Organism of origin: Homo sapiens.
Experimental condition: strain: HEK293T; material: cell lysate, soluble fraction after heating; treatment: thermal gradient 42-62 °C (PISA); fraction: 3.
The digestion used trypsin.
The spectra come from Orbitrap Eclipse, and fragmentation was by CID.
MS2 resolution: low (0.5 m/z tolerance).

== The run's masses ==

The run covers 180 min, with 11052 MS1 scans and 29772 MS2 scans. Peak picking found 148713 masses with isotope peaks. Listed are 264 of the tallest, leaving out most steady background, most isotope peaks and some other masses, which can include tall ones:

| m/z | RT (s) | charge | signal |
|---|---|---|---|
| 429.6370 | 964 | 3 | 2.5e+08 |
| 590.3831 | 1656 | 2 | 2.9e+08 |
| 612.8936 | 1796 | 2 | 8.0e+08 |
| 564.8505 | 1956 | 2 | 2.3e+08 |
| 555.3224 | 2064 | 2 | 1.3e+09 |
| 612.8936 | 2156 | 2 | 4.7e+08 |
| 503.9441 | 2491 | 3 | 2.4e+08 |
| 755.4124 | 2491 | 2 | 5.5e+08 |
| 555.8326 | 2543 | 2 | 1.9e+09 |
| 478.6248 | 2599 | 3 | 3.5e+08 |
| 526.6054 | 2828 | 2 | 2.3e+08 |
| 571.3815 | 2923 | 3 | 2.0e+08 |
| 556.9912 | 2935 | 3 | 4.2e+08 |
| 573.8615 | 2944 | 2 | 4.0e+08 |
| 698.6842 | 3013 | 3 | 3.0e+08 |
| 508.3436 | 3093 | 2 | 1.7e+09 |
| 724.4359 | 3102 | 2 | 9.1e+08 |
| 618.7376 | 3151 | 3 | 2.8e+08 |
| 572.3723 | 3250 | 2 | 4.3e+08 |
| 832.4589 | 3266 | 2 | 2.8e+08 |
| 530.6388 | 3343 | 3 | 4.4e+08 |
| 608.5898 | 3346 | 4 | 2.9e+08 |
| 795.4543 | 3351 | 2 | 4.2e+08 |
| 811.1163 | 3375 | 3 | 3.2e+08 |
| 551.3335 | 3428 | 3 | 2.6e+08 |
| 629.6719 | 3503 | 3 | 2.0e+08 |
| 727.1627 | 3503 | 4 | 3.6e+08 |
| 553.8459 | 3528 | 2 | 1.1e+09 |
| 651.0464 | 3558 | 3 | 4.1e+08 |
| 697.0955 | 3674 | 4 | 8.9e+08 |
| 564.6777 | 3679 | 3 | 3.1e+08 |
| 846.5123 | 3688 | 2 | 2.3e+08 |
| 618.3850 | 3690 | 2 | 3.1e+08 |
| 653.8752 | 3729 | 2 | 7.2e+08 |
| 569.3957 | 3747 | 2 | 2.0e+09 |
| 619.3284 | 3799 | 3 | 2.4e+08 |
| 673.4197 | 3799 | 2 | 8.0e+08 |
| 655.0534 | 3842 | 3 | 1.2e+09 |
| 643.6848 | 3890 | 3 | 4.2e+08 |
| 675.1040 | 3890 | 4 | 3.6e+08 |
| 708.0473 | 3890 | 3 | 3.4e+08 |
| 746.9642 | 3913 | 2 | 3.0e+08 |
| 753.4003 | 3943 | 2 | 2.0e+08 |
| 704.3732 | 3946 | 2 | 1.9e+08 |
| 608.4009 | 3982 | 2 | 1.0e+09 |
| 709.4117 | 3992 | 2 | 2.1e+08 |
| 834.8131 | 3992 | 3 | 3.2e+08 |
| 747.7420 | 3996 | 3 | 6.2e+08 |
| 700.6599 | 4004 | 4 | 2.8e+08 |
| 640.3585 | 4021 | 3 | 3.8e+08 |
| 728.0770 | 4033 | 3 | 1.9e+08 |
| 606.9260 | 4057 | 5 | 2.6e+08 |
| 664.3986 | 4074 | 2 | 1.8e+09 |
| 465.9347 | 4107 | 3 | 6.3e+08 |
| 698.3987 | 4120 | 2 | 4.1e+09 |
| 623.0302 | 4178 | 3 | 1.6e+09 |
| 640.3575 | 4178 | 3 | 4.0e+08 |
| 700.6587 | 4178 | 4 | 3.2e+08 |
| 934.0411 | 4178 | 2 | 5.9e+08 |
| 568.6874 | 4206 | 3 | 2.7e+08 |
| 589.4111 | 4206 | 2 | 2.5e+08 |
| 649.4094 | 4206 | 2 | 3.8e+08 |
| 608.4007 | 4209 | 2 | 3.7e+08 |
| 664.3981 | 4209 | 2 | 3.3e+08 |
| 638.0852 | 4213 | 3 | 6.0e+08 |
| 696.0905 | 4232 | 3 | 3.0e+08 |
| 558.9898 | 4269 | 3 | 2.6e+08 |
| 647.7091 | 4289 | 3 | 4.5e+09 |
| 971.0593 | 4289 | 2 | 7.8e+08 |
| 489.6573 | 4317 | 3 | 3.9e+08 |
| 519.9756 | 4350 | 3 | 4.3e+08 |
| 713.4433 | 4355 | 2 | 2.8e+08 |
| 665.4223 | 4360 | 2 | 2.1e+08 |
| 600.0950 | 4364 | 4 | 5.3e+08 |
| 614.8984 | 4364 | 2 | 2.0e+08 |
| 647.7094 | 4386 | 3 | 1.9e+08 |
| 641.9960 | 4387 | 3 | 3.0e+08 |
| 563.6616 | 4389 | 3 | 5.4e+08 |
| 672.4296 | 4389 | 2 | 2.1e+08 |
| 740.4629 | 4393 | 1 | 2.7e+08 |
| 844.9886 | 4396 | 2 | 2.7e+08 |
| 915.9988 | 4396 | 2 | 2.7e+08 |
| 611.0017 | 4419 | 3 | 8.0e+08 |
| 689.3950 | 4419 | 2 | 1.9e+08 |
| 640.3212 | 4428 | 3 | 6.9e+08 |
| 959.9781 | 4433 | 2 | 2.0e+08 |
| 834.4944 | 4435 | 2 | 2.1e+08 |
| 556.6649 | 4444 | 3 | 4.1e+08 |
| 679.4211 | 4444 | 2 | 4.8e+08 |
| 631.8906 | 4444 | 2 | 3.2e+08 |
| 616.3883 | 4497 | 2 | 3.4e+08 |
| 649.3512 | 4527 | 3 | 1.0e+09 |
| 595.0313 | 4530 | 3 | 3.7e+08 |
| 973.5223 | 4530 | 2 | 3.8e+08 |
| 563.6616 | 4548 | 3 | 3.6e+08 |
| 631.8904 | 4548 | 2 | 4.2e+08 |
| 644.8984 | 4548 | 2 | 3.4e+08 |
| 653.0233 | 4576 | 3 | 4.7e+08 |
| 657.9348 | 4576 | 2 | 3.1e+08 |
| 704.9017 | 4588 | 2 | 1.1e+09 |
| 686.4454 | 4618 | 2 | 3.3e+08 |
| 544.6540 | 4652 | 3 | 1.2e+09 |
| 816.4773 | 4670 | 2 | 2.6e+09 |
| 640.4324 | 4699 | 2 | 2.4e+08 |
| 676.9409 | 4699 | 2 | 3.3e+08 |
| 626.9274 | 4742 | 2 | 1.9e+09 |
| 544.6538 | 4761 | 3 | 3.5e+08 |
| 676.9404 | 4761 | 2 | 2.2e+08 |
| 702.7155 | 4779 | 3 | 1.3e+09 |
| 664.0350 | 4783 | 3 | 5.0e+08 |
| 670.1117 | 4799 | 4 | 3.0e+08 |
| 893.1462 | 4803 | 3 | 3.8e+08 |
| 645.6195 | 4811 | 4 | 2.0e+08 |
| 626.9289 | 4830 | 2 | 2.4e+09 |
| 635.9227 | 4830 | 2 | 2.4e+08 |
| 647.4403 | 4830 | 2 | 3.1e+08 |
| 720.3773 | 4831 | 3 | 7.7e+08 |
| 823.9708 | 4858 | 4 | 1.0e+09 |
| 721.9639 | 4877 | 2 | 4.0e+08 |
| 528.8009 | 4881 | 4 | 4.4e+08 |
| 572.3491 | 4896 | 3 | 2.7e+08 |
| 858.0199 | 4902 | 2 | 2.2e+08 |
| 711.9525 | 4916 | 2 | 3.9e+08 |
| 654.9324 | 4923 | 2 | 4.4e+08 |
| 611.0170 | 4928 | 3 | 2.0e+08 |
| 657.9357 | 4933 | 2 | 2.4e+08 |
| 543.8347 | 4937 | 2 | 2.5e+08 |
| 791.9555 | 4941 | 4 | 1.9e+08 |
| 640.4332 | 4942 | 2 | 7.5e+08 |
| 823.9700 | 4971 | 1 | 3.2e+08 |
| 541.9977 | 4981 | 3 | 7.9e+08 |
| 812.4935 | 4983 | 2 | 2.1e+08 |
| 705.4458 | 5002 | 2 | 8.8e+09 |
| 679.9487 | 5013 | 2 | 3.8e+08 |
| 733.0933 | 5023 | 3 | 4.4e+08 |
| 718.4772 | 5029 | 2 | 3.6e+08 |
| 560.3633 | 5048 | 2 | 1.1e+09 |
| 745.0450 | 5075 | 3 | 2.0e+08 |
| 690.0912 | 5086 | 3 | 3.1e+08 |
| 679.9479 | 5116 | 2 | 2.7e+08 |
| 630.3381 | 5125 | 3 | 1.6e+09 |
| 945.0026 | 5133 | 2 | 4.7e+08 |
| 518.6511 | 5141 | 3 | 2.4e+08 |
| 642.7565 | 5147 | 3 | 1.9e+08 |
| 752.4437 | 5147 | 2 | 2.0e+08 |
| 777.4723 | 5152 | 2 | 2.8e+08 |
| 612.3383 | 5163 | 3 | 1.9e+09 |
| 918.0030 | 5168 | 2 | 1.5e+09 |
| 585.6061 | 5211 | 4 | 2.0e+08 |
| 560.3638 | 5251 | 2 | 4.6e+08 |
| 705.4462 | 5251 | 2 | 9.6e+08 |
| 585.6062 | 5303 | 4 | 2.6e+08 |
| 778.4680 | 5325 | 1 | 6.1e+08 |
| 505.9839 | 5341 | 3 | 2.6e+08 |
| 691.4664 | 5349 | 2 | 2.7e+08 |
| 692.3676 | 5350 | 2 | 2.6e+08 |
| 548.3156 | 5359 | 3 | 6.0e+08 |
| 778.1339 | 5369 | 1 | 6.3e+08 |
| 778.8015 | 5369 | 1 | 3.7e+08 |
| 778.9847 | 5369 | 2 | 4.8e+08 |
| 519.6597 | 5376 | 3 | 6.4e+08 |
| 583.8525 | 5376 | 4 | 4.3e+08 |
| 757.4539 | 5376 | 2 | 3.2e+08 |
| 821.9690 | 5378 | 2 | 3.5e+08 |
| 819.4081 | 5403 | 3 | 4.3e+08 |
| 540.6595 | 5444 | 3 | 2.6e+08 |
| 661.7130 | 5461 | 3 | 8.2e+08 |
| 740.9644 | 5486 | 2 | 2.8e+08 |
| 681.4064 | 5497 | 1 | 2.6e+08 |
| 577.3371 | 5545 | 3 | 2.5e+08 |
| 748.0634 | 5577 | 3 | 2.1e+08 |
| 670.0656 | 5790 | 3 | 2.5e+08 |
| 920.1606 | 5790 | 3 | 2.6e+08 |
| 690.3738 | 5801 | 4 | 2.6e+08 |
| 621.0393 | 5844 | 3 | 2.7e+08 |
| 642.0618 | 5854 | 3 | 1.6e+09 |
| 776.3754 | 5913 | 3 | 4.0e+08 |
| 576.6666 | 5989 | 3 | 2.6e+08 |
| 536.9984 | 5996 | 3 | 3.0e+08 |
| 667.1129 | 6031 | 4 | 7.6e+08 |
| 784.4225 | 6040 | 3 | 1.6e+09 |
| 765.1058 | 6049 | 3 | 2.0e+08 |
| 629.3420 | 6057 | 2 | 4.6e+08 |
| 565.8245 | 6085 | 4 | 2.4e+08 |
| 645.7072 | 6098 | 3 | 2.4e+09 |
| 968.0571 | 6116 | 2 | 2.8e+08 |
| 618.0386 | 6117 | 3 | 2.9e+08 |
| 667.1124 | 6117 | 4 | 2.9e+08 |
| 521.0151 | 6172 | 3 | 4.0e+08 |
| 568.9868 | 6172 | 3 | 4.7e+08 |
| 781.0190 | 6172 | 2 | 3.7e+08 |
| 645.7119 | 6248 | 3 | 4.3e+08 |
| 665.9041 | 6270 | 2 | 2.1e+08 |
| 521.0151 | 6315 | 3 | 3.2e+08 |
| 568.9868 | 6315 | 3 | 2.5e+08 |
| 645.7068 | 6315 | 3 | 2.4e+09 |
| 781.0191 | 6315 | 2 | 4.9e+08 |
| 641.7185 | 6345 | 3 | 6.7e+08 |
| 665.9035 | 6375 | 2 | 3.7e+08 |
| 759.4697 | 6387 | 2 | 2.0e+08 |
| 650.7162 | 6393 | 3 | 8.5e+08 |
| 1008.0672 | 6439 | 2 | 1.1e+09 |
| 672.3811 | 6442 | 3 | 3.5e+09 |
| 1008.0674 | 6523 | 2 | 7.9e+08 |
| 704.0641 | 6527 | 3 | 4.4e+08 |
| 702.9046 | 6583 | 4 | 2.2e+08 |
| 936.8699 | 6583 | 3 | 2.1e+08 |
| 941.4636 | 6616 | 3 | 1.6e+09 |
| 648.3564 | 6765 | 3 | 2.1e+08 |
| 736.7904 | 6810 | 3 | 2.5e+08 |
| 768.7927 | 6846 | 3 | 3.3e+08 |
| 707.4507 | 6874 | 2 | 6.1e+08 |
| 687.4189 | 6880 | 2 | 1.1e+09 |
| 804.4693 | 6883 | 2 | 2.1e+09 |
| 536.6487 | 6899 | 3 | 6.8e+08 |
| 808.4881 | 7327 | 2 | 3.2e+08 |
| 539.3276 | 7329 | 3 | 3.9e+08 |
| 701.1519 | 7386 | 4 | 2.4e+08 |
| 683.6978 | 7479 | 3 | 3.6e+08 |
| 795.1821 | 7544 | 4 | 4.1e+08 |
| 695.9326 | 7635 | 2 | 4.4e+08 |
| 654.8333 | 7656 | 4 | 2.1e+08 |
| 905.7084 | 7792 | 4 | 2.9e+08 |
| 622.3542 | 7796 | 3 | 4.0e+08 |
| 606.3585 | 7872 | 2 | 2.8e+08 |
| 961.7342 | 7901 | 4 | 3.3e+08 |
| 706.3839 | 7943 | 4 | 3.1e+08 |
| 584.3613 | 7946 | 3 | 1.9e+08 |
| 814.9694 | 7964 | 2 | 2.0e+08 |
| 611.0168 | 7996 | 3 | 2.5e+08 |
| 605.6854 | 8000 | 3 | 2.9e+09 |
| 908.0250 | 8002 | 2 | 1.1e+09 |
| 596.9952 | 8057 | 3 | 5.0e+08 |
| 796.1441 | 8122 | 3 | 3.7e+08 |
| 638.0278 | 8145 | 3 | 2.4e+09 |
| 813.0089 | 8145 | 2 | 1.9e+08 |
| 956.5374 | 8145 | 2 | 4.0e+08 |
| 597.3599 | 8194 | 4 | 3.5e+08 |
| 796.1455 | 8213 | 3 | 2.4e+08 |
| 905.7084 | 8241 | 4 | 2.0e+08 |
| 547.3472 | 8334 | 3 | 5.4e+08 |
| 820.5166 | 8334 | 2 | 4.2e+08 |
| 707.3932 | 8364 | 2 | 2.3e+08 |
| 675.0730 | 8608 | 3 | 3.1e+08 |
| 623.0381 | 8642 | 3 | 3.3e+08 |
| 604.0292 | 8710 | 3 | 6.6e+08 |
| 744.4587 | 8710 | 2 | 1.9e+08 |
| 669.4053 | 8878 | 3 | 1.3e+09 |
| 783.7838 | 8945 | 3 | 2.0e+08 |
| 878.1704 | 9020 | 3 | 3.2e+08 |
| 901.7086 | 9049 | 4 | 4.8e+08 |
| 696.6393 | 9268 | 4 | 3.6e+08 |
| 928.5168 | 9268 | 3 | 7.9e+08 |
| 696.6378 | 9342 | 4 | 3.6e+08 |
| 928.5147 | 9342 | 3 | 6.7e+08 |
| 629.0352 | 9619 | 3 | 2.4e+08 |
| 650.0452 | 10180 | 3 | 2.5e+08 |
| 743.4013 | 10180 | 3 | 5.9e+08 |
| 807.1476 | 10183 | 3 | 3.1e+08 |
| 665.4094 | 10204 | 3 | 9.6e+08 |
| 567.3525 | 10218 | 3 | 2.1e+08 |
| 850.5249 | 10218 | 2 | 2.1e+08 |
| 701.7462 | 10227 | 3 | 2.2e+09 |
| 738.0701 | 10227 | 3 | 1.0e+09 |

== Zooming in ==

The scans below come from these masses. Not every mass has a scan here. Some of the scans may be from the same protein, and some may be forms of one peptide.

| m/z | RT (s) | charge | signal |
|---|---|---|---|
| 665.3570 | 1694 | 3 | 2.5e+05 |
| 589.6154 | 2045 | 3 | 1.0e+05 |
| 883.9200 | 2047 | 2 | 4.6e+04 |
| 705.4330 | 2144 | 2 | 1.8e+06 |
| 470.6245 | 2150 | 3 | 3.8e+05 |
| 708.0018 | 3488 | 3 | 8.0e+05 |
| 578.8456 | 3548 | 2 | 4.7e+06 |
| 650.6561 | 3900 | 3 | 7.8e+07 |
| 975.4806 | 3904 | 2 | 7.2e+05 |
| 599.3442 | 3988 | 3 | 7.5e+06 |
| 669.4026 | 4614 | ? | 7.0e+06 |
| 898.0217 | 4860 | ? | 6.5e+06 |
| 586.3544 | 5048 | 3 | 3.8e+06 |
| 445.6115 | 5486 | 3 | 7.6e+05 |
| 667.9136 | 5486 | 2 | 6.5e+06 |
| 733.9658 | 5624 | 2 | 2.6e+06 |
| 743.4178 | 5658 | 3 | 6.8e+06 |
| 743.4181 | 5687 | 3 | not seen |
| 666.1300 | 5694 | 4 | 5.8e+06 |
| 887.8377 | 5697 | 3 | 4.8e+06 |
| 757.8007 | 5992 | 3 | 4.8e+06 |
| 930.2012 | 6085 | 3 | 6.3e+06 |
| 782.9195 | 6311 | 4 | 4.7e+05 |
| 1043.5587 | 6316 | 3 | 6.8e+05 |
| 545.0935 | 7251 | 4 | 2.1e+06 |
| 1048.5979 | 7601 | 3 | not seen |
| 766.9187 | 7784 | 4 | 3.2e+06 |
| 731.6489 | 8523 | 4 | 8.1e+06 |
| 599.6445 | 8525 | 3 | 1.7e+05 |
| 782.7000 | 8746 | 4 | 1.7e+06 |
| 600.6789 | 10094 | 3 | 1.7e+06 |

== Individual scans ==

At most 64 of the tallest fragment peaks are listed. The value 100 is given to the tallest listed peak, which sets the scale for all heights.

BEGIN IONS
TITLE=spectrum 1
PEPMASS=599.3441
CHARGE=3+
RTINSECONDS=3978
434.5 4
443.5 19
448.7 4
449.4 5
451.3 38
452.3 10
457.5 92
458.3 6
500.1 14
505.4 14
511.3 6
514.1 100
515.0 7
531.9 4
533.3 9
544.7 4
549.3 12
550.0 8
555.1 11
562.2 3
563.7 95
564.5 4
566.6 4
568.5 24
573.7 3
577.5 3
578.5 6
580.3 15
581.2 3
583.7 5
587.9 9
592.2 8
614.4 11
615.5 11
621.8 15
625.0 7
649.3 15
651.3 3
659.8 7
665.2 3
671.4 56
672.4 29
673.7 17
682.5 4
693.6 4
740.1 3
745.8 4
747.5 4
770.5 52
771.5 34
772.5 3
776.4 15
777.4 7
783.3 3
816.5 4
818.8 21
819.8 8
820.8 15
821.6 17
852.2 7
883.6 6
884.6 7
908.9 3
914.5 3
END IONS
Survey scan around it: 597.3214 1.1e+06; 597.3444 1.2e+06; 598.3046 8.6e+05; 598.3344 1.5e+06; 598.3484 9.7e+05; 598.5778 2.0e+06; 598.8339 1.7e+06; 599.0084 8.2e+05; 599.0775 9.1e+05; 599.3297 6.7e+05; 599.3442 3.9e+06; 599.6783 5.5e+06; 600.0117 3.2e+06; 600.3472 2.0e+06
Peptide call: (+304.21)-EDLNHLVGYK(+304.21)
Probability correct: 99%
Other candidates: none
What each peak is: y(1) 451.3, y(1) iso1 452.3, b(5)(2+) 457.5, b(6)(2+) 514.1, b(2) 549.3, b(7)(2+) 563.7, y(2) 614.4, y(3) 671.4, y(3) iso1 672.4, b(9)(2+) or y(9)-NH3(2+) 673.7, y(4) 770.5, b(4) 776.4, b(4) iso1 777.4, y(5) 883.6

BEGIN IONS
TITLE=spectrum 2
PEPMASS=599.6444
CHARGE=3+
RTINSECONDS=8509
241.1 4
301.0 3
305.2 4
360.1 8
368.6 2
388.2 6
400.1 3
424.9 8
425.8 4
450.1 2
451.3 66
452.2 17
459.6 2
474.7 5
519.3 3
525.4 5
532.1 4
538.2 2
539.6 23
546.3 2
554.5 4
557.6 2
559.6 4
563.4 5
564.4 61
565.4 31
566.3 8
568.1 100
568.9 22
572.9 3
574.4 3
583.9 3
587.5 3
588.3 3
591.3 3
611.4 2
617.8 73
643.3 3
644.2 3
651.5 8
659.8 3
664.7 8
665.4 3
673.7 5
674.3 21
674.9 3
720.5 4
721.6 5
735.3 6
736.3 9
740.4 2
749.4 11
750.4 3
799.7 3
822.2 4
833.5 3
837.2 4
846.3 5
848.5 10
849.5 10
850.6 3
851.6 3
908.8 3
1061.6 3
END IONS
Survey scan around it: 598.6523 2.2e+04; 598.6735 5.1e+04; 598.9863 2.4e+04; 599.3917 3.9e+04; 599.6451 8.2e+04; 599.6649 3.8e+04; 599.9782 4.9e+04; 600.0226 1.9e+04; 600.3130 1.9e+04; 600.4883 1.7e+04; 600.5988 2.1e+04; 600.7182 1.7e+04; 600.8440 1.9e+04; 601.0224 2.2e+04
Peptide call: (+304.21)-ASSLGEIDESSELR
Probability correct: 85%
Other candidates: none
What each peak is: y(8)(2+) 474.7, b(8)(2+) or y(9)(2+) 539.6, y(10)(2+) 568.1, y(5) 591.3, b(6) 849.5, b(6) iso1 850.6

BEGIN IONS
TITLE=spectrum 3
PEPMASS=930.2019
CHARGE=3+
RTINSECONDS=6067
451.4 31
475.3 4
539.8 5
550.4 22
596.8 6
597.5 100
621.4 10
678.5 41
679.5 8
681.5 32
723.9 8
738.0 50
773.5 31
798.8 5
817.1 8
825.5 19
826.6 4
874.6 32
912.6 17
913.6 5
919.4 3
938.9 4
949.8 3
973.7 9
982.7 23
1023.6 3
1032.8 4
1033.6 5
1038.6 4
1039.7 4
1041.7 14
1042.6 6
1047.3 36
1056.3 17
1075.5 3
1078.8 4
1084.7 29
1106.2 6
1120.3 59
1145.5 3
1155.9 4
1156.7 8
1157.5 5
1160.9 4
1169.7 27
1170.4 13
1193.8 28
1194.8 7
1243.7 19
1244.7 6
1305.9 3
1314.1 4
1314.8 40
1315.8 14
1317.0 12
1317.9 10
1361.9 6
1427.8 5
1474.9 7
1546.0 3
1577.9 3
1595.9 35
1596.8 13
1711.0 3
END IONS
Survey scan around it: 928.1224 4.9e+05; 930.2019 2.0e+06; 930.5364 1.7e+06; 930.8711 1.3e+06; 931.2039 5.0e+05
Peptide call: (+304.21)-K(+304.21)VLEDPAIASDESFGAVK(+304.21)
Probability correct: 99%
Other candidates: none
What each peak is: y(1) 451.4, b(3)(2+) 475.3, b(4)(2+) 539.8, y(2) 550.4, b(5)(2+) 597.5, y(3) 621.4, y(4) 678.5, y(4) iso1 679.5, b(7)(2+) 681.5, b(8)(2+) 738.0, b(9)(2+) 773.5, b(10)(2+) 817.1, y(5) 825.5, y(5) iso1 826.6, b(11)(2+) 874.6, y(6) 912.6, y(6) iso1 913.6, b(3) 949.8, b(13)-H2O(2+) 973.7, b(13)(2+) 982.7, y(7)-H2O 1023.6, y(7) 1041.7, y(7) iso1 1042.6, b(14)-H2O(2+) 1047.3, b(14)(2+) 1056.3, b(4) 1078.8, b(15)(2+) 1084.7, b(16)(2+) 1120.3, y(8) 1156.7, y(8) iso1 1157.5, b(17)(2+) 1169.7, b(5) 1193.8, b(5) iso1 1194.8, y(9) 1243.7, y(9) iso1 1244.7, y(10) 1314.8, y(10) iso1 1315.8, b(7) 1361.9, y(11) 1427.8, b(8) 1474.9, b(9) 1546.0, y(13)-H2O 1577.9, y(13) 1595.9, y(13) iso1 1596.8, y(14) 1711.0

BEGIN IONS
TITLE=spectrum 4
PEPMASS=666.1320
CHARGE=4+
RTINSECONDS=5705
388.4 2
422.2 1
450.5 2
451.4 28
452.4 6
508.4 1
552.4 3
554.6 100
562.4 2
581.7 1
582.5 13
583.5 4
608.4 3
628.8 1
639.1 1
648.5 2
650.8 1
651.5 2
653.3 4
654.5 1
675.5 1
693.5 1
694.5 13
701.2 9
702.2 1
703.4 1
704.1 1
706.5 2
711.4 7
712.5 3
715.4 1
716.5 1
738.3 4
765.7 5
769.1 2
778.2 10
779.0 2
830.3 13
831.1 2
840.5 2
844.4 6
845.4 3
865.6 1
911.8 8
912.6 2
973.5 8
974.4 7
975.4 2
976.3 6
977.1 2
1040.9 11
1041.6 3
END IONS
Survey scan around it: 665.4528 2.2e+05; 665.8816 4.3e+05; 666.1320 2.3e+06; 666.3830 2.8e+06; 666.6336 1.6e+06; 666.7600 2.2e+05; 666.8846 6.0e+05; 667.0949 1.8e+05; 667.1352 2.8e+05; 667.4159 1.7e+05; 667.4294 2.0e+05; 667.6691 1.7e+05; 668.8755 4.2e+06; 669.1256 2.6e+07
Peptide call: (+304.21)-GTVIK(+304.21)PPVEEYEEMK(+304.21)
Probability correct: 99%
Other candidates: none
What each peak is: y(1) 451.4, y(1) iso1 452.4, b(5)(2+) 554.6, y(2) 582.5, y(2) iso1 583.5, y(3)-NH3 694.5, b(8)(2+) 701.2, y(3) 711.4, y(3) iso1 712.5, b(9)(2+) 765.7, y(10)(2+) 778.2, b(10)(2+) 830.3, y(4) 840.5, b(11)(2+) 911.8, b(12)(2+) 976.3, b(13)(2+) 1040.9

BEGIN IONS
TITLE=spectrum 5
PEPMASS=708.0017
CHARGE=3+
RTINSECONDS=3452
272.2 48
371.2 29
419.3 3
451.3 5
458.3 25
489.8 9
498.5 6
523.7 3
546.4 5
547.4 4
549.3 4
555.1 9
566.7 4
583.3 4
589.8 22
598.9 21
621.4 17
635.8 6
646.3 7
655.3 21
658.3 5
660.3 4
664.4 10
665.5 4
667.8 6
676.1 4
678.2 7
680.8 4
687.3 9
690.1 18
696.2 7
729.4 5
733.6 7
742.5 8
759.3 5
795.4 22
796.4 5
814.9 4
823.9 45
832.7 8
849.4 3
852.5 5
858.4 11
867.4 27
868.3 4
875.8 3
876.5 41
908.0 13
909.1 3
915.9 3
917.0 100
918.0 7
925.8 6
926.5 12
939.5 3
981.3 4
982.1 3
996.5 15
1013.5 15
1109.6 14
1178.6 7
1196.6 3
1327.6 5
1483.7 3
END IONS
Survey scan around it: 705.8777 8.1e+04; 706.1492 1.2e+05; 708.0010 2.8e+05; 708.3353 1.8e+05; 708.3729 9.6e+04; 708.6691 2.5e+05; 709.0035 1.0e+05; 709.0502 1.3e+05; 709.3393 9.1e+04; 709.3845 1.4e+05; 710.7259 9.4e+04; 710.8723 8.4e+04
Peptide call: (+304.21)-DESTDSGLSMSSYSVPR
Probability correct: 99%
Other candidates: none
What each peak is: y(2) 272.2, y(3) 371.2, y(4) 458.3, b(8)-H2O(2+) 546.4, b(2) 549.3, y(11)-H2O(2+) 583.3, b(9)-H2O(2+) 589.8, b(9)(2+) 598.9, y(5) 621.4, y(12)(2+) 635.8, b(10)-H2O(2+) 655.3, b(10)(2+) 664.4, b(12)-H2O(2+) 742.5, y(7) 795.4, y(7) iso1 796.4, b(13)-H2O(2+) 823.9, b(13)(2+) 832.7, b(5) 852.5, b(14)-H2O(2+) 867.4, b(14)(2+) 876.5, b(15)-H2O(2+) 917.0, y(8) 926.5, b(6) 939.5, b(7) 996.5, y(9) 1013.5, b(8) 1109.6, b(9)-H2O 1178.6, b(9) 1196.6, b(10) 1327.6, b(12)-H2O 1483.7

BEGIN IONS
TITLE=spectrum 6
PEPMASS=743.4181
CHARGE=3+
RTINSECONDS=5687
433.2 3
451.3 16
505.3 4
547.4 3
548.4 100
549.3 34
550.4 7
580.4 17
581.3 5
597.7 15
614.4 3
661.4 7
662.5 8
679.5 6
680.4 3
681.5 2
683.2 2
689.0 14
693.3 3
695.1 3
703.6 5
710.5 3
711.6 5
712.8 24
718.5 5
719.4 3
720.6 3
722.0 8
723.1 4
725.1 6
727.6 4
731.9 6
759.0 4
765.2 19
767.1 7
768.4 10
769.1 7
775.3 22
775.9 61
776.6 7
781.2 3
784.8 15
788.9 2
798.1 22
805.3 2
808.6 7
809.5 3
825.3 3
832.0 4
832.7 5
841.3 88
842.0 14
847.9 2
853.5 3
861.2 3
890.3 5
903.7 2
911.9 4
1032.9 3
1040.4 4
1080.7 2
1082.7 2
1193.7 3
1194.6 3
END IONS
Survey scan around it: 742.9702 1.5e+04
Peptide call: (+304.21)-VFEGQTNIETSGLPK(+304.21)
Probability correct: 99%
Other candidates: none
What each peak is: y(1) 451.3, y(2) 548.4, y(2) iso1 549.3, b(8)(2+) 597.7, y(3) 661.4, b(10)(2+) 712.8, y(4) 718.5, y(12)(2+) or b(12)-H2O(2+) 775.3, b(12)(2+) 784.8, b(13)(2+) 841.3, b(7) 1080.7, b(8) 1193.7

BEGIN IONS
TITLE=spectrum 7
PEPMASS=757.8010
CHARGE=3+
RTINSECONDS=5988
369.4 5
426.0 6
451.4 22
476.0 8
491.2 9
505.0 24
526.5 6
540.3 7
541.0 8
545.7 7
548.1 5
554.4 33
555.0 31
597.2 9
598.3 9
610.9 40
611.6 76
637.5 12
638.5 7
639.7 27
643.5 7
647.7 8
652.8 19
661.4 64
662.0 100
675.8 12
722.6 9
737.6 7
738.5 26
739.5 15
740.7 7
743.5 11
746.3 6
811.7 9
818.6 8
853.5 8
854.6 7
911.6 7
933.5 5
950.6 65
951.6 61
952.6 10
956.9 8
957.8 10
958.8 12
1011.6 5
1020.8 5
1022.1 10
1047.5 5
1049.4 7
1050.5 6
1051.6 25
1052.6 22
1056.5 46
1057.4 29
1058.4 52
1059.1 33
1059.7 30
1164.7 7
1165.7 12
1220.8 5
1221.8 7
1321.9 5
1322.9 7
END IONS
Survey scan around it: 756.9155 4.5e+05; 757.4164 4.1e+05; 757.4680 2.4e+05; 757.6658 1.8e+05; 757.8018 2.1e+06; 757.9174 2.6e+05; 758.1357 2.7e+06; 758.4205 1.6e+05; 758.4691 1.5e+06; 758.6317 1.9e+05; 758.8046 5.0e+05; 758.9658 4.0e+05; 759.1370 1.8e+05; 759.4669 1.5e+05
Peptide call: (+304.21)-K(+304.21)LGTVITPDTWK(+304.21)
Probability correct: 99%
Other candidates: none
What each peak is: b(1)(2+) 369.4, b(2)(2+) 426.0, y(1) 451.4, y(5)(2+) 476.0, b(4)(2+) 505.0, y(6)(2+) 526.5, b(5)(2+) 554.4, b(6)(2+) 610.9, y(2) 637.5, b(7)(2+) 661.4, b(1) 737.6, y(3) 738.5, y(3) iso1 739.5, y(4) 853.5, y(5)-NH3 933.5, y(5) 950.6, y(6) 1051.6, y(7) 1164.7, b(6) 1220.8, b(7) 1321.9

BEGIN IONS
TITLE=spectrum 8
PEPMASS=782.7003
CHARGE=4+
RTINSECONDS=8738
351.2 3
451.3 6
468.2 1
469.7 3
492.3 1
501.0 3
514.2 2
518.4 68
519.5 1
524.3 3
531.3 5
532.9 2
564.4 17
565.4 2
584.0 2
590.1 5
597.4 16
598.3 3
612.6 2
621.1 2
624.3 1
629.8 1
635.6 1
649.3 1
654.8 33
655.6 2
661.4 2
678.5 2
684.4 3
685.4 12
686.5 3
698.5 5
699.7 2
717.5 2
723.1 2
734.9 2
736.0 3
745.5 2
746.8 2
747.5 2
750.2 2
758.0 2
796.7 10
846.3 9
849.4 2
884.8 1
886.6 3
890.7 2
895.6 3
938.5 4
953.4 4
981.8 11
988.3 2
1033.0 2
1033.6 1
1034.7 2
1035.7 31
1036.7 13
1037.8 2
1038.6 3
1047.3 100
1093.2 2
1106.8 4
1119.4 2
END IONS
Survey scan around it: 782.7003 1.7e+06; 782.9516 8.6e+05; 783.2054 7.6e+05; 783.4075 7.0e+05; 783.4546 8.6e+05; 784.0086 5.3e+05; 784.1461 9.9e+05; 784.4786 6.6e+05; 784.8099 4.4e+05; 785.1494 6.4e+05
Peptide call: (+304.21)-K(+304.21)ITINPGC(+57.02)VVVDGMPPGVSFK(+304.21)
Probability correct: 99%
Other candidates: none
What each peak is: y(1) 451.3, y(7)(2+) 518.4, b(5)(2+) 590.1, y(3) 685.4, y(3) iso1 686.5, b(9)(2+) 796.7, b(10)(2+) 846.3, b(11)(2+) 895.6, y(6) 938.5, b(13)(2+) 981.8, y(7) 1035.7, y(7) iso1 1036.7, b(14)(2+) 1047.3

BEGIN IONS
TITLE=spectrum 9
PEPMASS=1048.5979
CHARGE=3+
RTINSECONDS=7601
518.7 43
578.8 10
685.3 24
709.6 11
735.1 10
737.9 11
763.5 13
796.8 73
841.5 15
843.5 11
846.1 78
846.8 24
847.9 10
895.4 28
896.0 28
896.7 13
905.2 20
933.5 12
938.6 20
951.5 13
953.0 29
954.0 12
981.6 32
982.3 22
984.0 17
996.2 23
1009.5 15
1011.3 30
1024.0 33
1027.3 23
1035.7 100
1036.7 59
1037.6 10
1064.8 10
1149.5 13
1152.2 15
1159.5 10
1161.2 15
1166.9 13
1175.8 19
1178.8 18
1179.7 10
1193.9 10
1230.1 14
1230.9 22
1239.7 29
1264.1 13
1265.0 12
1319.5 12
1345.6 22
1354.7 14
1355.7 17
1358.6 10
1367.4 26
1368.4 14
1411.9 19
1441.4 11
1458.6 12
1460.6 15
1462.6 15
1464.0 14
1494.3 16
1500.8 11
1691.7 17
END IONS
Against scan 8, the neutral mass is about 16.00 Da heavier. The peaks in common include scan 8's b(9)(2+), b(10)(2+), b(13)(2+), y(6), y(7) and y(7)(2+).
Peptide call: (+304.21)-K(+304.21)ITINPGC(+57.02)VVVDGM(+15.99)PPGVSFK(+304.21)
Probability correct: 99%
Other candidates: none
What each peak is: y(7)(2+) 518.7, a(1) 709.6, b(9)(2+) 796.8, y(5) 841.5, b(10)(2+) 846.1, y(6) 938.6, b(12)(2+) 953.0, b(13)(2+) 981.6, y(16)(2+) 984.0, y(7) 1035.7, y(7) iso1 1036.7, b(4) 1064.8, b(16)(2+) 1152.2, b(5) 1178.8, b(5) iso1 1179.7, b(18)(2+) 1230.1, y(9) 1239.7, y(10) 1354.7

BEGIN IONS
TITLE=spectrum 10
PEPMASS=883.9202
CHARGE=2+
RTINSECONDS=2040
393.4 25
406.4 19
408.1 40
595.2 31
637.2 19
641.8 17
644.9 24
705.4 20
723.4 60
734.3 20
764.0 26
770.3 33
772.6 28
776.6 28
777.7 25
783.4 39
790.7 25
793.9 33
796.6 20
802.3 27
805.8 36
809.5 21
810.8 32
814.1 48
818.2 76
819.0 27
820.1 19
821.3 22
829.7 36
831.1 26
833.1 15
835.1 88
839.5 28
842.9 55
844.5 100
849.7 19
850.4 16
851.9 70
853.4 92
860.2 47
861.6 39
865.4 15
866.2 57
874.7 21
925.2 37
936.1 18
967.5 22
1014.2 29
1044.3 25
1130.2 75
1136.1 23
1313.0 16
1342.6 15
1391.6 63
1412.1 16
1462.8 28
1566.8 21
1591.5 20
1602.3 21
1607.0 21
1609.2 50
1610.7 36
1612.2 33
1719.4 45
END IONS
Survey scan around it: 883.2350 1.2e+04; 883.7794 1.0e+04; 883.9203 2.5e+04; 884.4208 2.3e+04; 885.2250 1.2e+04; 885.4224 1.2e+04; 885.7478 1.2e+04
Peptide call: (+304.21)-ATC(+57.02)YEDQGISYR
Probability correct: 99%
Other candidates: none
What each peak is: y(5) 595.2, b(3) 637.2, y(6)-H2O 705.4, y(6) 723.4, y(7)-NH3 821.3, precursor-H2O(2+) 874.7, y(8) 967.5, b(6) 1044.3, y(9) 1130.2, b(9) 1342.6, y(11) 1391.6

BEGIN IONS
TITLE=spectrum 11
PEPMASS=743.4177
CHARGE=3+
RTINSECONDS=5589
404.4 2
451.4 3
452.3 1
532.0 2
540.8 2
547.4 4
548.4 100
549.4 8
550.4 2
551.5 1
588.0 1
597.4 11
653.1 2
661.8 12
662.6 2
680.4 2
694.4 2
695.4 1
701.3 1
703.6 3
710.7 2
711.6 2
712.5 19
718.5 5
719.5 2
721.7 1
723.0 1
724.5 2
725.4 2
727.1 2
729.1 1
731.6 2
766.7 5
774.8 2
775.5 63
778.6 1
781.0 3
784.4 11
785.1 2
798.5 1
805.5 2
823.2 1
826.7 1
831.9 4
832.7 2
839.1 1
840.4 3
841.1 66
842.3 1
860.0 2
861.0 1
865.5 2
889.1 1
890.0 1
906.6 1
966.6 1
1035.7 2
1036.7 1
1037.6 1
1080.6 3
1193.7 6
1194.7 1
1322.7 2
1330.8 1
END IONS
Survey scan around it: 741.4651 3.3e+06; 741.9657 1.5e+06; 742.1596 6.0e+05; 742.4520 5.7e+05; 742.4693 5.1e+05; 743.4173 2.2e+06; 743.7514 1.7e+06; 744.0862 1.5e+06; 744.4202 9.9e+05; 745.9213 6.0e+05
The same precursor as scan 6, but 2 min earlier. Recurring here: scan 6's b(8), b(8)(2+), b(10)(2+), b(12)(2+), b(13)(2+), y(1), y(2) and y(4).
Peptide call: (+304.21)-VFEGQTNIETSGLPK(+304.21)
Probability correct: 99%
Other candidates: none
What each peak is: b(1) 404.4, y(1) 451.4, y(1) iso1 452.3, y(2) 548.4, y(2) iso1 549.4, b(8)(2+) 597.4, b(9)-H2O(2+) 653.1, b(9)(2+) 661.8, b(10)-H2O(2+) 703.6, b(10)(2+) 712.5, y(4) 718.5, y(12)(2+) 774.8, b(12)(2+) 784.4, b(13)-H2O(2+) 831.9, b(13)(2+) 841.1, b(5) 865.5, b(7) 1080.6, b(8) 1193.7, b(8) iso1 1194.7, b(9) 1322.7

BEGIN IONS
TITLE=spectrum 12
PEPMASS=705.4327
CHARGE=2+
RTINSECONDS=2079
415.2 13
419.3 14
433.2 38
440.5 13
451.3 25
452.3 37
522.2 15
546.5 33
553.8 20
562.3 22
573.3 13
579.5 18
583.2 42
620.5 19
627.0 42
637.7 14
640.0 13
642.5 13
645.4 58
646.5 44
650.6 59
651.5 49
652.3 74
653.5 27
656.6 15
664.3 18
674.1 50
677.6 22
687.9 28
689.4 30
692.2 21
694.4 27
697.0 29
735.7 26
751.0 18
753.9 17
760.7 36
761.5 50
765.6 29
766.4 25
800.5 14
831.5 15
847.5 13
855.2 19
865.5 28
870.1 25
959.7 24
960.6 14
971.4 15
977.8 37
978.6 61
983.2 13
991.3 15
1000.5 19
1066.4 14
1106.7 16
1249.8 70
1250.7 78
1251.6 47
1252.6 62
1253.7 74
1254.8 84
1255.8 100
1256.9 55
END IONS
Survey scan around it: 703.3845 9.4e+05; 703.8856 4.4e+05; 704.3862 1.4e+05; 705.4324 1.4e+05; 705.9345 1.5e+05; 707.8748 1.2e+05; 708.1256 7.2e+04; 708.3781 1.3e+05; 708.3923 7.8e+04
Peptide call: (+304.21)-QLVDAQK(+304.21)
Probability correct: 99%
Other candidates: none
What each peak is: b(1) or y(5)(2+) 433.2, y(1) 451.3, b(2) 546.5, y(2) 579.5, b(3) 645.4, y(3) 650.6, b(4) 760.7, y(4) 765.6, b(5) 831.5, b(6) 959.7, b(6) iso1 960.6, y(6) 977.8

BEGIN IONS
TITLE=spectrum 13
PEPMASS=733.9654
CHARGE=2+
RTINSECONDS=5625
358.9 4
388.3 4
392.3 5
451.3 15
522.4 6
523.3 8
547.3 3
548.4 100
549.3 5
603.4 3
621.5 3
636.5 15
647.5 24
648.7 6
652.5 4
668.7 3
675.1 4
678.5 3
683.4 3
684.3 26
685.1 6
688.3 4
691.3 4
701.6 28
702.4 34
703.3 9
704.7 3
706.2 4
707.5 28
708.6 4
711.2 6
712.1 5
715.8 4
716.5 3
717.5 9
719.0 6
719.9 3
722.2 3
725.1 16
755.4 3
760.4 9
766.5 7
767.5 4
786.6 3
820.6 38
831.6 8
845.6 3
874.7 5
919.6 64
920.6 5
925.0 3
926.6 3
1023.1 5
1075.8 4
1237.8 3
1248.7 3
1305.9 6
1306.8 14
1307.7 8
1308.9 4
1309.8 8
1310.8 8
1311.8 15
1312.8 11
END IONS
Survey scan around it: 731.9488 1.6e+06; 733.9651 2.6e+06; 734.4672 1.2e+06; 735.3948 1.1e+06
Peptide call: (+304.21)-SMLAIVPK(+304.21)
Probability correct: 99%
Other candidates: none
What each peak is: b(1) 392.3, y(1) 451.3, b(2) 523.3, y(2) 548.4, y(2) iso1 549.3, b(3) 636.5, y(3) 647.5, b(4) 707.5, b(4) iso1 708.6, precursor-H2O(2+) 725.1, y(4) 760.4, b(5) 820.6, y(5) 831.6, b(6) 919.6, b(6) iso1 920.6, y(7) 1075.8

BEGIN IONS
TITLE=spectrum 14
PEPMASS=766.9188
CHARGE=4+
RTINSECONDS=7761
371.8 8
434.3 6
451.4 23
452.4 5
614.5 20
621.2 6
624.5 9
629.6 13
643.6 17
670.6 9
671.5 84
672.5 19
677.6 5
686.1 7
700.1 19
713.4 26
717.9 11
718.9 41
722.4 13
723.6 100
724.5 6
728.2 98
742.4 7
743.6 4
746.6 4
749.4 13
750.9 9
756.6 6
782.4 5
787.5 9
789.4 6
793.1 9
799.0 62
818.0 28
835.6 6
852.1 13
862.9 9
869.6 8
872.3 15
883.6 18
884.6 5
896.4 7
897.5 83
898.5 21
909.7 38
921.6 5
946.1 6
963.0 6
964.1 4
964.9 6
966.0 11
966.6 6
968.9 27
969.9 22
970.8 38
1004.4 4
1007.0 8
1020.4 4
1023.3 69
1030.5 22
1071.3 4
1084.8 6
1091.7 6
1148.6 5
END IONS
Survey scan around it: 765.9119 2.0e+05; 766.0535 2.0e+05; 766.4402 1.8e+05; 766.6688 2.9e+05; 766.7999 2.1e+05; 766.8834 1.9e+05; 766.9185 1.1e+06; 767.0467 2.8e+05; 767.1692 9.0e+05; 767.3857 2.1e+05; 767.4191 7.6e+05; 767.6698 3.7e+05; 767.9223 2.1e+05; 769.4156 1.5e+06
Compared with scan 1, this peptide measures about 1268.64 Da heavier. Recurring here: that scan's y(1), y(2), y(3) and y(5). Moved by the same mass, divided by the ion's charge: that scan's b(5)(2+) to 1091.7 (b(13)(2+) here).
Peptide call: (+304.21)-EQGYDPFK(+304.21)EDLNHLVGYK(+304.21)
Probability correct: 99%
Other candidates: none
What each peak is: y(1) 451.4, y(1) iso1 452.4, y(2) 614.5, y(8)(2+) 624.5, y(3) 671.5, y(3) iso1 672.5, y(13)(3+) 723.6, b(13)(3+) 728.2, y(10)(2+) 746.6, b(4) 782.4, b(8)(2+) 787.5, b(15)(3+) 799.0, b(16)(3+) 818.0, b(9)(2+) 852.1, y(5) 883.6, y(5) iso1 884.6, b(5) 897.5, b(5) iso1 898.5, b(10)(2+) 909.7, b(11)(2+) 966.0, b(12)(2+) 1023.3, y(13)(2+) 1084.8, b(13)(2+) 1091.7

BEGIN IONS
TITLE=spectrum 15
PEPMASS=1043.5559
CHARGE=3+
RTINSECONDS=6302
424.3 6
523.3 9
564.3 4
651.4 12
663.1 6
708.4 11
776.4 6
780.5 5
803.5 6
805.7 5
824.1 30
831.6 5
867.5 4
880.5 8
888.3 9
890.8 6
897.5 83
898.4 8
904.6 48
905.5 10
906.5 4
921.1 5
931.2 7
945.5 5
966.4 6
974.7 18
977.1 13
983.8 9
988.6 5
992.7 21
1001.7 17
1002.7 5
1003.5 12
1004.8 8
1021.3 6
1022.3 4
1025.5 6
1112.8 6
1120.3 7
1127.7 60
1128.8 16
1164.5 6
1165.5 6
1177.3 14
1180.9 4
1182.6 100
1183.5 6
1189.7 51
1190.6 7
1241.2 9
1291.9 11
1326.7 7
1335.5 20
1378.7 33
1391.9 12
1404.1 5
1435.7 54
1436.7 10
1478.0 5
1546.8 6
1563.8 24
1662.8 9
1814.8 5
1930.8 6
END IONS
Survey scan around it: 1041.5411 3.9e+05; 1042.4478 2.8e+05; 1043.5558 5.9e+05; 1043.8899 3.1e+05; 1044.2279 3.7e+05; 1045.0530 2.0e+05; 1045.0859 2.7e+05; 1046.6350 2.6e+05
Peptide call: QSMISTQNQYSTLSK(+304.21)PAALTGTLEVR
Probability correct: 99%
Other candidates: none
What each peak is: y(11)(2+) 564.3, b(7) 776.4, y(12)(2+) 780.5, y(13)(2+) 824.1, y(14)(2+) 880.5, y(8) 888.3, y(22)(3+) 890.8, y(15)(2+) 931.2, y(16)(2+) 974.7, b(15)-H2O(2+) 992.7, b(15)(2+) 1001.7, y(18)(2+) 1120.3, y(11) 1127.7, y(11) iso1 1128.8, b(10)-NH3 1164.5, y(19)(2+) 1177.3, y(20)(2+) 1241.2, y(21)(2+) 1291.9, y(22)(2+) 1335.5, y(23)(2+) 1391.9, b(25)(2+) 1478.0

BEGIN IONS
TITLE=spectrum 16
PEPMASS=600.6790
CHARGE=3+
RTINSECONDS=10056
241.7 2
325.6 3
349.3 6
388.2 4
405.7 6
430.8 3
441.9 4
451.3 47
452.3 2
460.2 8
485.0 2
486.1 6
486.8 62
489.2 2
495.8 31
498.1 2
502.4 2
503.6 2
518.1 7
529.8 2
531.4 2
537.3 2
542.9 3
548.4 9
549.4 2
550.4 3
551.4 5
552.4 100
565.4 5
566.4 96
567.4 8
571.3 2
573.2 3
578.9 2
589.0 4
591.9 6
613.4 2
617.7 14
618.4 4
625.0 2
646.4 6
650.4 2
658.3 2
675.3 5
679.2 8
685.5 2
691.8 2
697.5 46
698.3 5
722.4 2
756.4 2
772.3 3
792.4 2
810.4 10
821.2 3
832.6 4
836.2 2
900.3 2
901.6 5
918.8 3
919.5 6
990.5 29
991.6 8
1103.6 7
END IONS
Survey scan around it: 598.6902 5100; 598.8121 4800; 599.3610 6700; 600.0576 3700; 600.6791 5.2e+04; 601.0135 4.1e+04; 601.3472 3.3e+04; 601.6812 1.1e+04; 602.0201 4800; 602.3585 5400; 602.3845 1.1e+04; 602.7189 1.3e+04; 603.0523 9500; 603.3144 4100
Peptide call: (+304.21)-LIDWSALMDK(+304.21)
Probability correct: 99%
Other candidates: none
What each peak is: y(4)(2+) 405.7, y(1) 451.3, y(1) iso1 452.3, b(5)(2+) 460.2, y(6)(2+) 485.0, b(6)-H2O(2+) 486.8, b(6)(2+) 495.8, b(2) 531.4, y(2)-H2O 548.4, y(2)-H2O iso1 549.4, b(7)(2+) 552.4, y(2) 566.4, y(2) iso1 567.4, b(8)(2+) 617.7, b(3) 646.4, b(9)(2+) 675.3, y(3)-H2O 679.2, y(9)(2+) 691.8, y(3) 697.5, y(3) iso1 698.3, y(4) 810.4, b(4) 832.6, b(5) 919.5, b(6) 990.5, b(6) iso1 991.6, b(7) 1103.6

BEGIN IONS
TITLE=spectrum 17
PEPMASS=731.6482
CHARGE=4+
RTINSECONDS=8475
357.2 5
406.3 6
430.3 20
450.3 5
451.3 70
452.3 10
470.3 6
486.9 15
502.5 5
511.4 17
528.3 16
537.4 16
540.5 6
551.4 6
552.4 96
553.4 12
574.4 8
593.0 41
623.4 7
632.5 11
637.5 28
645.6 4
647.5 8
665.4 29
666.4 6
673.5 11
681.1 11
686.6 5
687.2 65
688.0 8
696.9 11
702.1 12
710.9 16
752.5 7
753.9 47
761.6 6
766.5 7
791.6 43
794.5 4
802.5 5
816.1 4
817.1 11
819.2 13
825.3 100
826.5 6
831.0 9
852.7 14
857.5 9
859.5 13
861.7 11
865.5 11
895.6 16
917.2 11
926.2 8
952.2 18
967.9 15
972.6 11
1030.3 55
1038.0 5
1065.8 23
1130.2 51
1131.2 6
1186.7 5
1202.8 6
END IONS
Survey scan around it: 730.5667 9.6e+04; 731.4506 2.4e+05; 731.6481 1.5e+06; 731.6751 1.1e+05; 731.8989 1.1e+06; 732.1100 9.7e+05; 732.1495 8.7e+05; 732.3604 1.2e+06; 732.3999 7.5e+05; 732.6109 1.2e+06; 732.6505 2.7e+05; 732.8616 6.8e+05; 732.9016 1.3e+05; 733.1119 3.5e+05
Peptide call: (+304.21)-TPAVEGLTEAEEEELRAELTK(+304.21)
Probability correct: 99%
Other candidates: none
What each peak is: b(1) 406.3, y(1) 451.3, y(1) iso1 452.3, y(6)(2+) 511.4, y(2) 552.4, y(2) iso1 553.4, b(3) 574.4, y(8)(2+) 632.5, b(10)(2+) 637.5, y(3)-H2O 647.5, y(3) 665.4, y(3) iso1 666.4, b(4) 673.5, y(9)(2+) 696.9, b(11)(2+) 702.1, y(10)-H2O(2+) 752.5, y(10)(2+) 761.6, b(12)(2+) 766.5, y(4) 794.5, b(5) 802.5, y(11)-H2O(2+) 817.1, b(13)(2+) 831.0, y(12)-H2O(2+) 852.7, b(6) 859.5, y(12)(2+) 861.7, y(5) 865.5, b(14)(2+) 895.6, y(13)(2+) 926.2, b(15)(2+) 952.2, b(7) 972.6, b(16)(2+) 1030.3, b(17)(2+) 1065.8, b(18)(2+) 1130.2, b(19)(2+) 1186.7, b(9) 1202.8

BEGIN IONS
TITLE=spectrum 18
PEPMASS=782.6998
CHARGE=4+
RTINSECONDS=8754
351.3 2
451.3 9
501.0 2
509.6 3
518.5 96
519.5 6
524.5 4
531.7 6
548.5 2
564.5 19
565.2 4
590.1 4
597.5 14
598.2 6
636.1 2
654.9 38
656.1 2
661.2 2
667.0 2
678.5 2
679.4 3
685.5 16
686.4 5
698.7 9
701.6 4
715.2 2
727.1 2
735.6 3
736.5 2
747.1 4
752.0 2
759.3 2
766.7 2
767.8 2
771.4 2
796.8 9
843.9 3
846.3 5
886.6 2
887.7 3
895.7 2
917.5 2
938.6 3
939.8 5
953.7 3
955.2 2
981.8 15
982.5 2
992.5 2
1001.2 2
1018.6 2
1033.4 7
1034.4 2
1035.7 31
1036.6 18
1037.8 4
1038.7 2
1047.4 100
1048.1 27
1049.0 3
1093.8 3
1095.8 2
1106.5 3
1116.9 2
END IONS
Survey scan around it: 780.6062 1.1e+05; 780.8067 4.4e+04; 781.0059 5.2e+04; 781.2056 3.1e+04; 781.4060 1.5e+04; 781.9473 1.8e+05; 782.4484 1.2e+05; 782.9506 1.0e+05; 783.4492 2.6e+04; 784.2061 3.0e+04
The same precursor as scan 8 and at about the same time. Shared peaks include that scan's b(11)(2+), b(13)(2+), b(14)(2+), y(1), y(3), y(6), y(7) and y(7)(2+).
Peptide call: (+304.21)-K(+304.21)ITINPGC(+57.02)VVVDGMPPGVSFK(+304.21)
Probability correct: 99%
Other candidates: none
What each peak is: y(1) 451.3, y(7)(2+) 518.5, b(7)(2+) 667.0, y(3) 685.5, y(3) iso1 686.4, b(8)(2+) 747.1, b(9)(2+) 796.8, b(11)(2+) 895.7, y(6) 938.6, b(13)(2+) 981.8, y(7)-NH3 1018.6, y(7) 1035.7, y(7) iso1 1036.6, b(14)(2+) 1047.4

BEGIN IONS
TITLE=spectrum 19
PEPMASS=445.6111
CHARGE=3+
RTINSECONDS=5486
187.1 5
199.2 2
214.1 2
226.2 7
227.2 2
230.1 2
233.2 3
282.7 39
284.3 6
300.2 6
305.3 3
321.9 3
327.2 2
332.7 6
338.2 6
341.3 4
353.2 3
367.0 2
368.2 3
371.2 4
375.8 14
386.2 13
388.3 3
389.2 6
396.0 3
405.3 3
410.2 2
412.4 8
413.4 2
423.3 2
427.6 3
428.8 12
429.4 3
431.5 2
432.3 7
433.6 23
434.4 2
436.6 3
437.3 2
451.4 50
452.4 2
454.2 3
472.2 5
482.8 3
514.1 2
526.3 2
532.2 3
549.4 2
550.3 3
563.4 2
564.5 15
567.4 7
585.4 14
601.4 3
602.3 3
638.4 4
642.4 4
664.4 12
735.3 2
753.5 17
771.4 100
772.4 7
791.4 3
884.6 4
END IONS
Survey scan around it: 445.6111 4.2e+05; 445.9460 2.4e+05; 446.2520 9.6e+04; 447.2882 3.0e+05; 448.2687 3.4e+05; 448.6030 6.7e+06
Peptide call: LGLSTLGELK(+304.21)
Probability correct: 99%
Other candidates: none
What each peak is: y(2)(2+) 282.7, b(3) 284.3, y(4)(2+) 375.8, b(8)(2+) 386.2, y(5)(2+) 432.3, y(1) 451.4, y(1) iso1 452.4, y(6)(2+) 482.8, y(2) 564.5, b(6)-H2O 567.4, b(6) 585.4, b(7) 642.4, b(8)-H2O 753.5, b(8) 771.4, b(8) iso1 772.4, b(9) 884.6

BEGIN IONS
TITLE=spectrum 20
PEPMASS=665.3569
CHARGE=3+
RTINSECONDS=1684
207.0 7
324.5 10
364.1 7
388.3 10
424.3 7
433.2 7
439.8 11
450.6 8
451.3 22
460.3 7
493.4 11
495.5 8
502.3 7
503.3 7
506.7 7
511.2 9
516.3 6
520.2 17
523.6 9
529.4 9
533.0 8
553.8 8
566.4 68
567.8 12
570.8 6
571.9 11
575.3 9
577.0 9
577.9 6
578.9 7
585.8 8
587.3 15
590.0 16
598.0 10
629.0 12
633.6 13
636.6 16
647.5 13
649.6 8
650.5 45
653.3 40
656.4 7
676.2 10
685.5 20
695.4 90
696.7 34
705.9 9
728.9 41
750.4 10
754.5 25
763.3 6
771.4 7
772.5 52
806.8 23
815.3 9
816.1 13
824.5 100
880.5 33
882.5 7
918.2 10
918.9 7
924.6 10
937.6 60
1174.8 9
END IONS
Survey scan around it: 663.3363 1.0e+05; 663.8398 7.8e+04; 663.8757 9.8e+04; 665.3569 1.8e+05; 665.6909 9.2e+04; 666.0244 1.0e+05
Peptide call: YAESSSK(+304.21)LEEDK(+304.21)
Probability correct: 99%
Other candidates: none
What each peak is: a(2) 207.0, b(3) 364.1, b(4)-H2O 433.2, y(1) 451.3, b(5)-H2O 520.2, b(7)(2+) 529.4, y(2) 566.4, b(8)-H2O(2+) 577.0, b(8)(2+) 585.8, b(9)(2+) 650.5, y(6)(2+) 685.5, y(3) 695.4, b(10)-H2O(2+) 705.9, y(7)(2+) 728.9, y(8)(2+) or b(11)(2+) 772.5, y(9)(2+) 816.1, y(4) 824.5, y(10)(2+) 880.5, y(5) 937.6

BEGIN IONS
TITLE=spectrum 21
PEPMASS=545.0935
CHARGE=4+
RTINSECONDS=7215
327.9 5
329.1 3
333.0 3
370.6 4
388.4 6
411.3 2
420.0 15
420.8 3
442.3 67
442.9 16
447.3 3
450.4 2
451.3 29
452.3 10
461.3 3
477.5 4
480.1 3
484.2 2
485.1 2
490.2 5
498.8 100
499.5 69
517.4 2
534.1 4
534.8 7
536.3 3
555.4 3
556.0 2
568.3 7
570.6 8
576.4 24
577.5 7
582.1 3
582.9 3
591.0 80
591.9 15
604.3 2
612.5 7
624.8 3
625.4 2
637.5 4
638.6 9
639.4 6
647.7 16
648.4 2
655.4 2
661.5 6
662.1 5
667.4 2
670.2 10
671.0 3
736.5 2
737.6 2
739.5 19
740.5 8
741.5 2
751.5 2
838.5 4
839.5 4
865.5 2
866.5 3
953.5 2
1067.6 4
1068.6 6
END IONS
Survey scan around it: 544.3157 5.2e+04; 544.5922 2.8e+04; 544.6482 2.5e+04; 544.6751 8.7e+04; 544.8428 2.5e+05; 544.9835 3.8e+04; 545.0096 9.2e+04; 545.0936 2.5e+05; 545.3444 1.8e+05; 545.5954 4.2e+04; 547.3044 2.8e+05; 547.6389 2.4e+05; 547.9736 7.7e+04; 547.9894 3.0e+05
Peptide call: (+304.21)-SLAYVDNILK(+304.21)K(+304.21) selected as M+1
Probability correct: 99%
Other candidates: none
What each peak is: b(5)(2+) 420.0, y(2)(2+) 442.3, y(1) 451.3, y(1) iso1 452.3, y(3)(2+) 498.8, b(3) 576.4, b(3) iso1 577.5, b(8)(2+) 591.0, y(5)(2+) 612.5, b(9)-H2O(2+) 638.6, b(9)(2+) 647.7, y(6)(2+) 670.2, b(4) 739.5, b(4) iso1 740.5, b(5) 838.5, b(6) 953.5, b(7) 1067.6

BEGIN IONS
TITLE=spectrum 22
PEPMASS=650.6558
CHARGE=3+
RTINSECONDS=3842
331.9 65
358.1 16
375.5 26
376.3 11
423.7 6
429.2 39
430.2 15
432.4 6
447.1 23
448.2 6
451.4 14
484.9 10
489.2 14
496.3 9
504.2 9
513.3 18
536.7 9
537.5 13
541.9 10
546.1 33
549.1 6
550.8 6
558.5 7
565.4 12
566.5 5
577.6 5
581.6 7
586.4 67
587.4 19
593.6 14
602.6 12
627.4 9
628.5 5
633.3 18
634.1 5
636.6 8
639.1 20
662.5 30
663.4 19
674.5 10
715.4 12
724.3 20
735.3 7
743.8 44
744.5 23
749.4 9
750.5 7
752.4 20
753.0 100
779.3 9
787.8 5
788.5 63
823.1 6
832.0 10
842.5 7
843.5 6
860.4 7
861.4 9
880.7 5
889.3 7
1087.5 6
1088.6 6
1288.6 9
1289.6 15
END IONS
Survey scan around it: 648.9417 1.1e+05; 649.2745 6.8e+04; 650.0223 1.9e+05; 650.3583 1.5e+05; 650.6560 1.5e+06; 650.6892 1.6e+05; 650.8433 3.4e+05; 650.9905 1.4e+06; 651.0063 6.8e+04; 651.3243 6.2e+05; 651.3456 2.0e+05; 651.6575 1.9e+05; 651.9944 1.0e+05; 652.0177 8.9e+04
Peptide call: (+42.01)-MDSAGQDINLNSPNK(+304.21)
Probability correct: 99%
Other candidates: none
What each peak is: y(3)(2+) 331.9, b(3)-H2O 358.1, y(4)(2+) 375.5, b(4)-H2O 429.2, b(4)-H2O iso1 430.2, y(5)(2+) 432.4, b(4) 447.1, b(4) iso1 448.2, y(1) 451.4, b(5) 504.2, y(7)(2+) 546.1, y(2) 565.4, y(2) iso1 566.5, y(8)-H2O(2+) 593.6, y(8)(2+) 602.6, y(3) 662.5, y(10)(2+) 724.3, y(4) 749.4, y(11)(2+) 752.4, b(8)-H2O 842.5, b(8) 860.4, y(14)(2+) 889.3, b(10) 1087.5, b(12) 1288.6

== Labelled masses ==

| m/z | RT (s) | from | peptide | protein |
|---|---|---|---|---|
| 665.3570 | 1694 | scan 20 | YAESSSK(+304.21)LEEDK(+304.21) | RAI14 |
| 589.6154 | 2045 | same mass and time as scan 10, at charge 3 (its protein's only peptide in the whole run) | (+304.21)-ATC(+57.02)YEDQGISYR | PLAT (rests on one peptide) |
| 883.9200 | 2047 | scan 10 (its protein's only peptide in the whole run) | (+304.21)-ATC(+57.02)YEDQGISYR | PLAT (rests on one peptide) |
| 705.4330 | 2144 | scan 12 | (+304.21)-QLVDAQK(+304.21) | RAI14 |
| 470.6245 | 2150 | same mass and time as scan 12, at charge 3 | (+304.21)-QLVDAQK(+304.21) | RAI14 |
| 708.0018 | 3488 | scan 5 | (+304.21)-DESTDSGLSMSSYSVPR | YAP1 |
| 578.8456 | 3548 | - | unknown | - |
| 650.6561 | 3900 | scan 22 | (+42.01)-MDSAGQDINLNSPNK(+304.21) | TPD52L2 |
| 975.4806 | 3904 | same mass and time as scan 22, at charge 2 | (+42.01)-MDSAGQDINLNSPNK(+304.21) | TPD52L2 |
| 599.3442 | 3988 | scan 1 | (+304.21)-EDLNHLVGYK(+304.21) | NUDT15 |
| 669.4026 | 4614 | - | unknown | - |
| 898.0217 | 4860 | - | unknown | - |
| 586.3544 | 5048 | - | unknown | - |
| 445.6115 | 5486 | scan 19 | LGLSTLGELK(+304.21) | TPD52L2 |
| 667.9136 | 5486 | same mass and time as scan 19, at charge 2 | LGLSTLGELK(+304.21) | TPD52L2 |
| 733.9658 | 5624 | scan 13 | (+304.21)-SMLAIVPK(+304.21) | SH3D19 |
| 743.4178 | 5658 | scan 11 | (+304.21)-VFEGQTNIETSGLPK(+304.21) | SH3D19 |
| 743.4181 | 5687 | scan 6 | (+304.21)-VFEGQTNIETSGLPK(+304.21) | SH3D19 |
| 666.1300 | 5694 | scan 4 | (+304.21)-GTVIK(+304.21)PPVEEYEEMK(+304.21) | RAI14 |
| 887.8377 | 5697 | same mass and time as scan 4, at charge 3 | (+304.21)-GTVIK(+304.21)PPVEEYEEMK(+304.21) | RAI14 |
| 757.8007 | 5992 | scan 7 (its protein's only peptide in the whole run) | (+304.21)-K(+304.21)LGTVITPDTWK(+304.21) | CRIPT (rests on one peptide) |
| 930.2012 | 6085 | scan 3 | (+304.21)-K(+304.21)VLEDPAIASDESFGAVK(+304.21) | NADK |
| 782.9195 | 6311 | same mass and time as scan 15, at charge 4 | QSMISTQNQYSTLSK(+304.21)PAALTGTLEVR | PKN2 |
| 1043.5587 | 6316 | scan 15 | QSMISTQNQYSTLSK(+304.21)PAALTGTLEVR | PKN2 |
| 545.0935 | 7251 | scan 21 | (+304.21)-SLAYVDNILK(+304.21)K(+304.21) selected as M+1 | PKN2 |
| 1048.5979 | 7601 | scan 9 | (+304.21)-K(+304.21)ITINPGC(+57.02)VVVDGM(+15.99)PPGVSFK(+304.21) | GTF2I |
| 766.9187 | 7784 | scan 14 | (+304.21)-EQGYDPFK(+304.21)EDLNHLVGYK(+304.21) | NUDT15 |
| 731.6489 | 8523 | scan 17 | (+304.21)-TPAVEGLTEAEEEELRAELTK(+304.21) | TPD52L2 |
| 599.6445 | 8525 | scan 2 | (+304.21)-ASSLGEIDESSELR | PKN2 |
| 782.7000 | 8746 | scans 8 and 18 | (+304.21)-K(+304.21)ITINPGC(+57.02)VVVDGMPPGVSFK(+304.21) | GTF2I |
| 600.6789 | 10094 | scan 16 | (+304.21)-LIDWSALMDK(+304.21) | PKN2 |

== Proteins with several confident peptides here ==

- Scans 1 and 14: 2 peptides of Nucleotide triphosphate diphosphatase NUDT15 (NUDT15, Q9NV35). These scans cover residues 143-160 of its 164 residues.
- Scans 2, 15, 16 and 21: 4 peptides of Serine/threonine-protein kinase N2 (PKN2, Q16513). These scans cover residues 78-88, 309-334, 581-594 and 918-927 of its 984 residues.
- Scans 4, 12 and 20: 3 peptides of Ankycorbin (RAI14, Q9P0K7). These scans cover residues 566-580, 718-724 and 869-880 of its 980 residues.
- Scans 6, 11 and 13: 2 peptides of SH3 domain-containing protein 19 (SH3D19, Q5HYK7). These scans cover residues 19-33 and 724-731 of its 790 residues.
- Scans 17, 19 and 22: 3 peptides of Tumor protein D54 (TPD52L2, O43399). These scans cover residues 1-15, 35-55 and 81-90 of its 206 residues.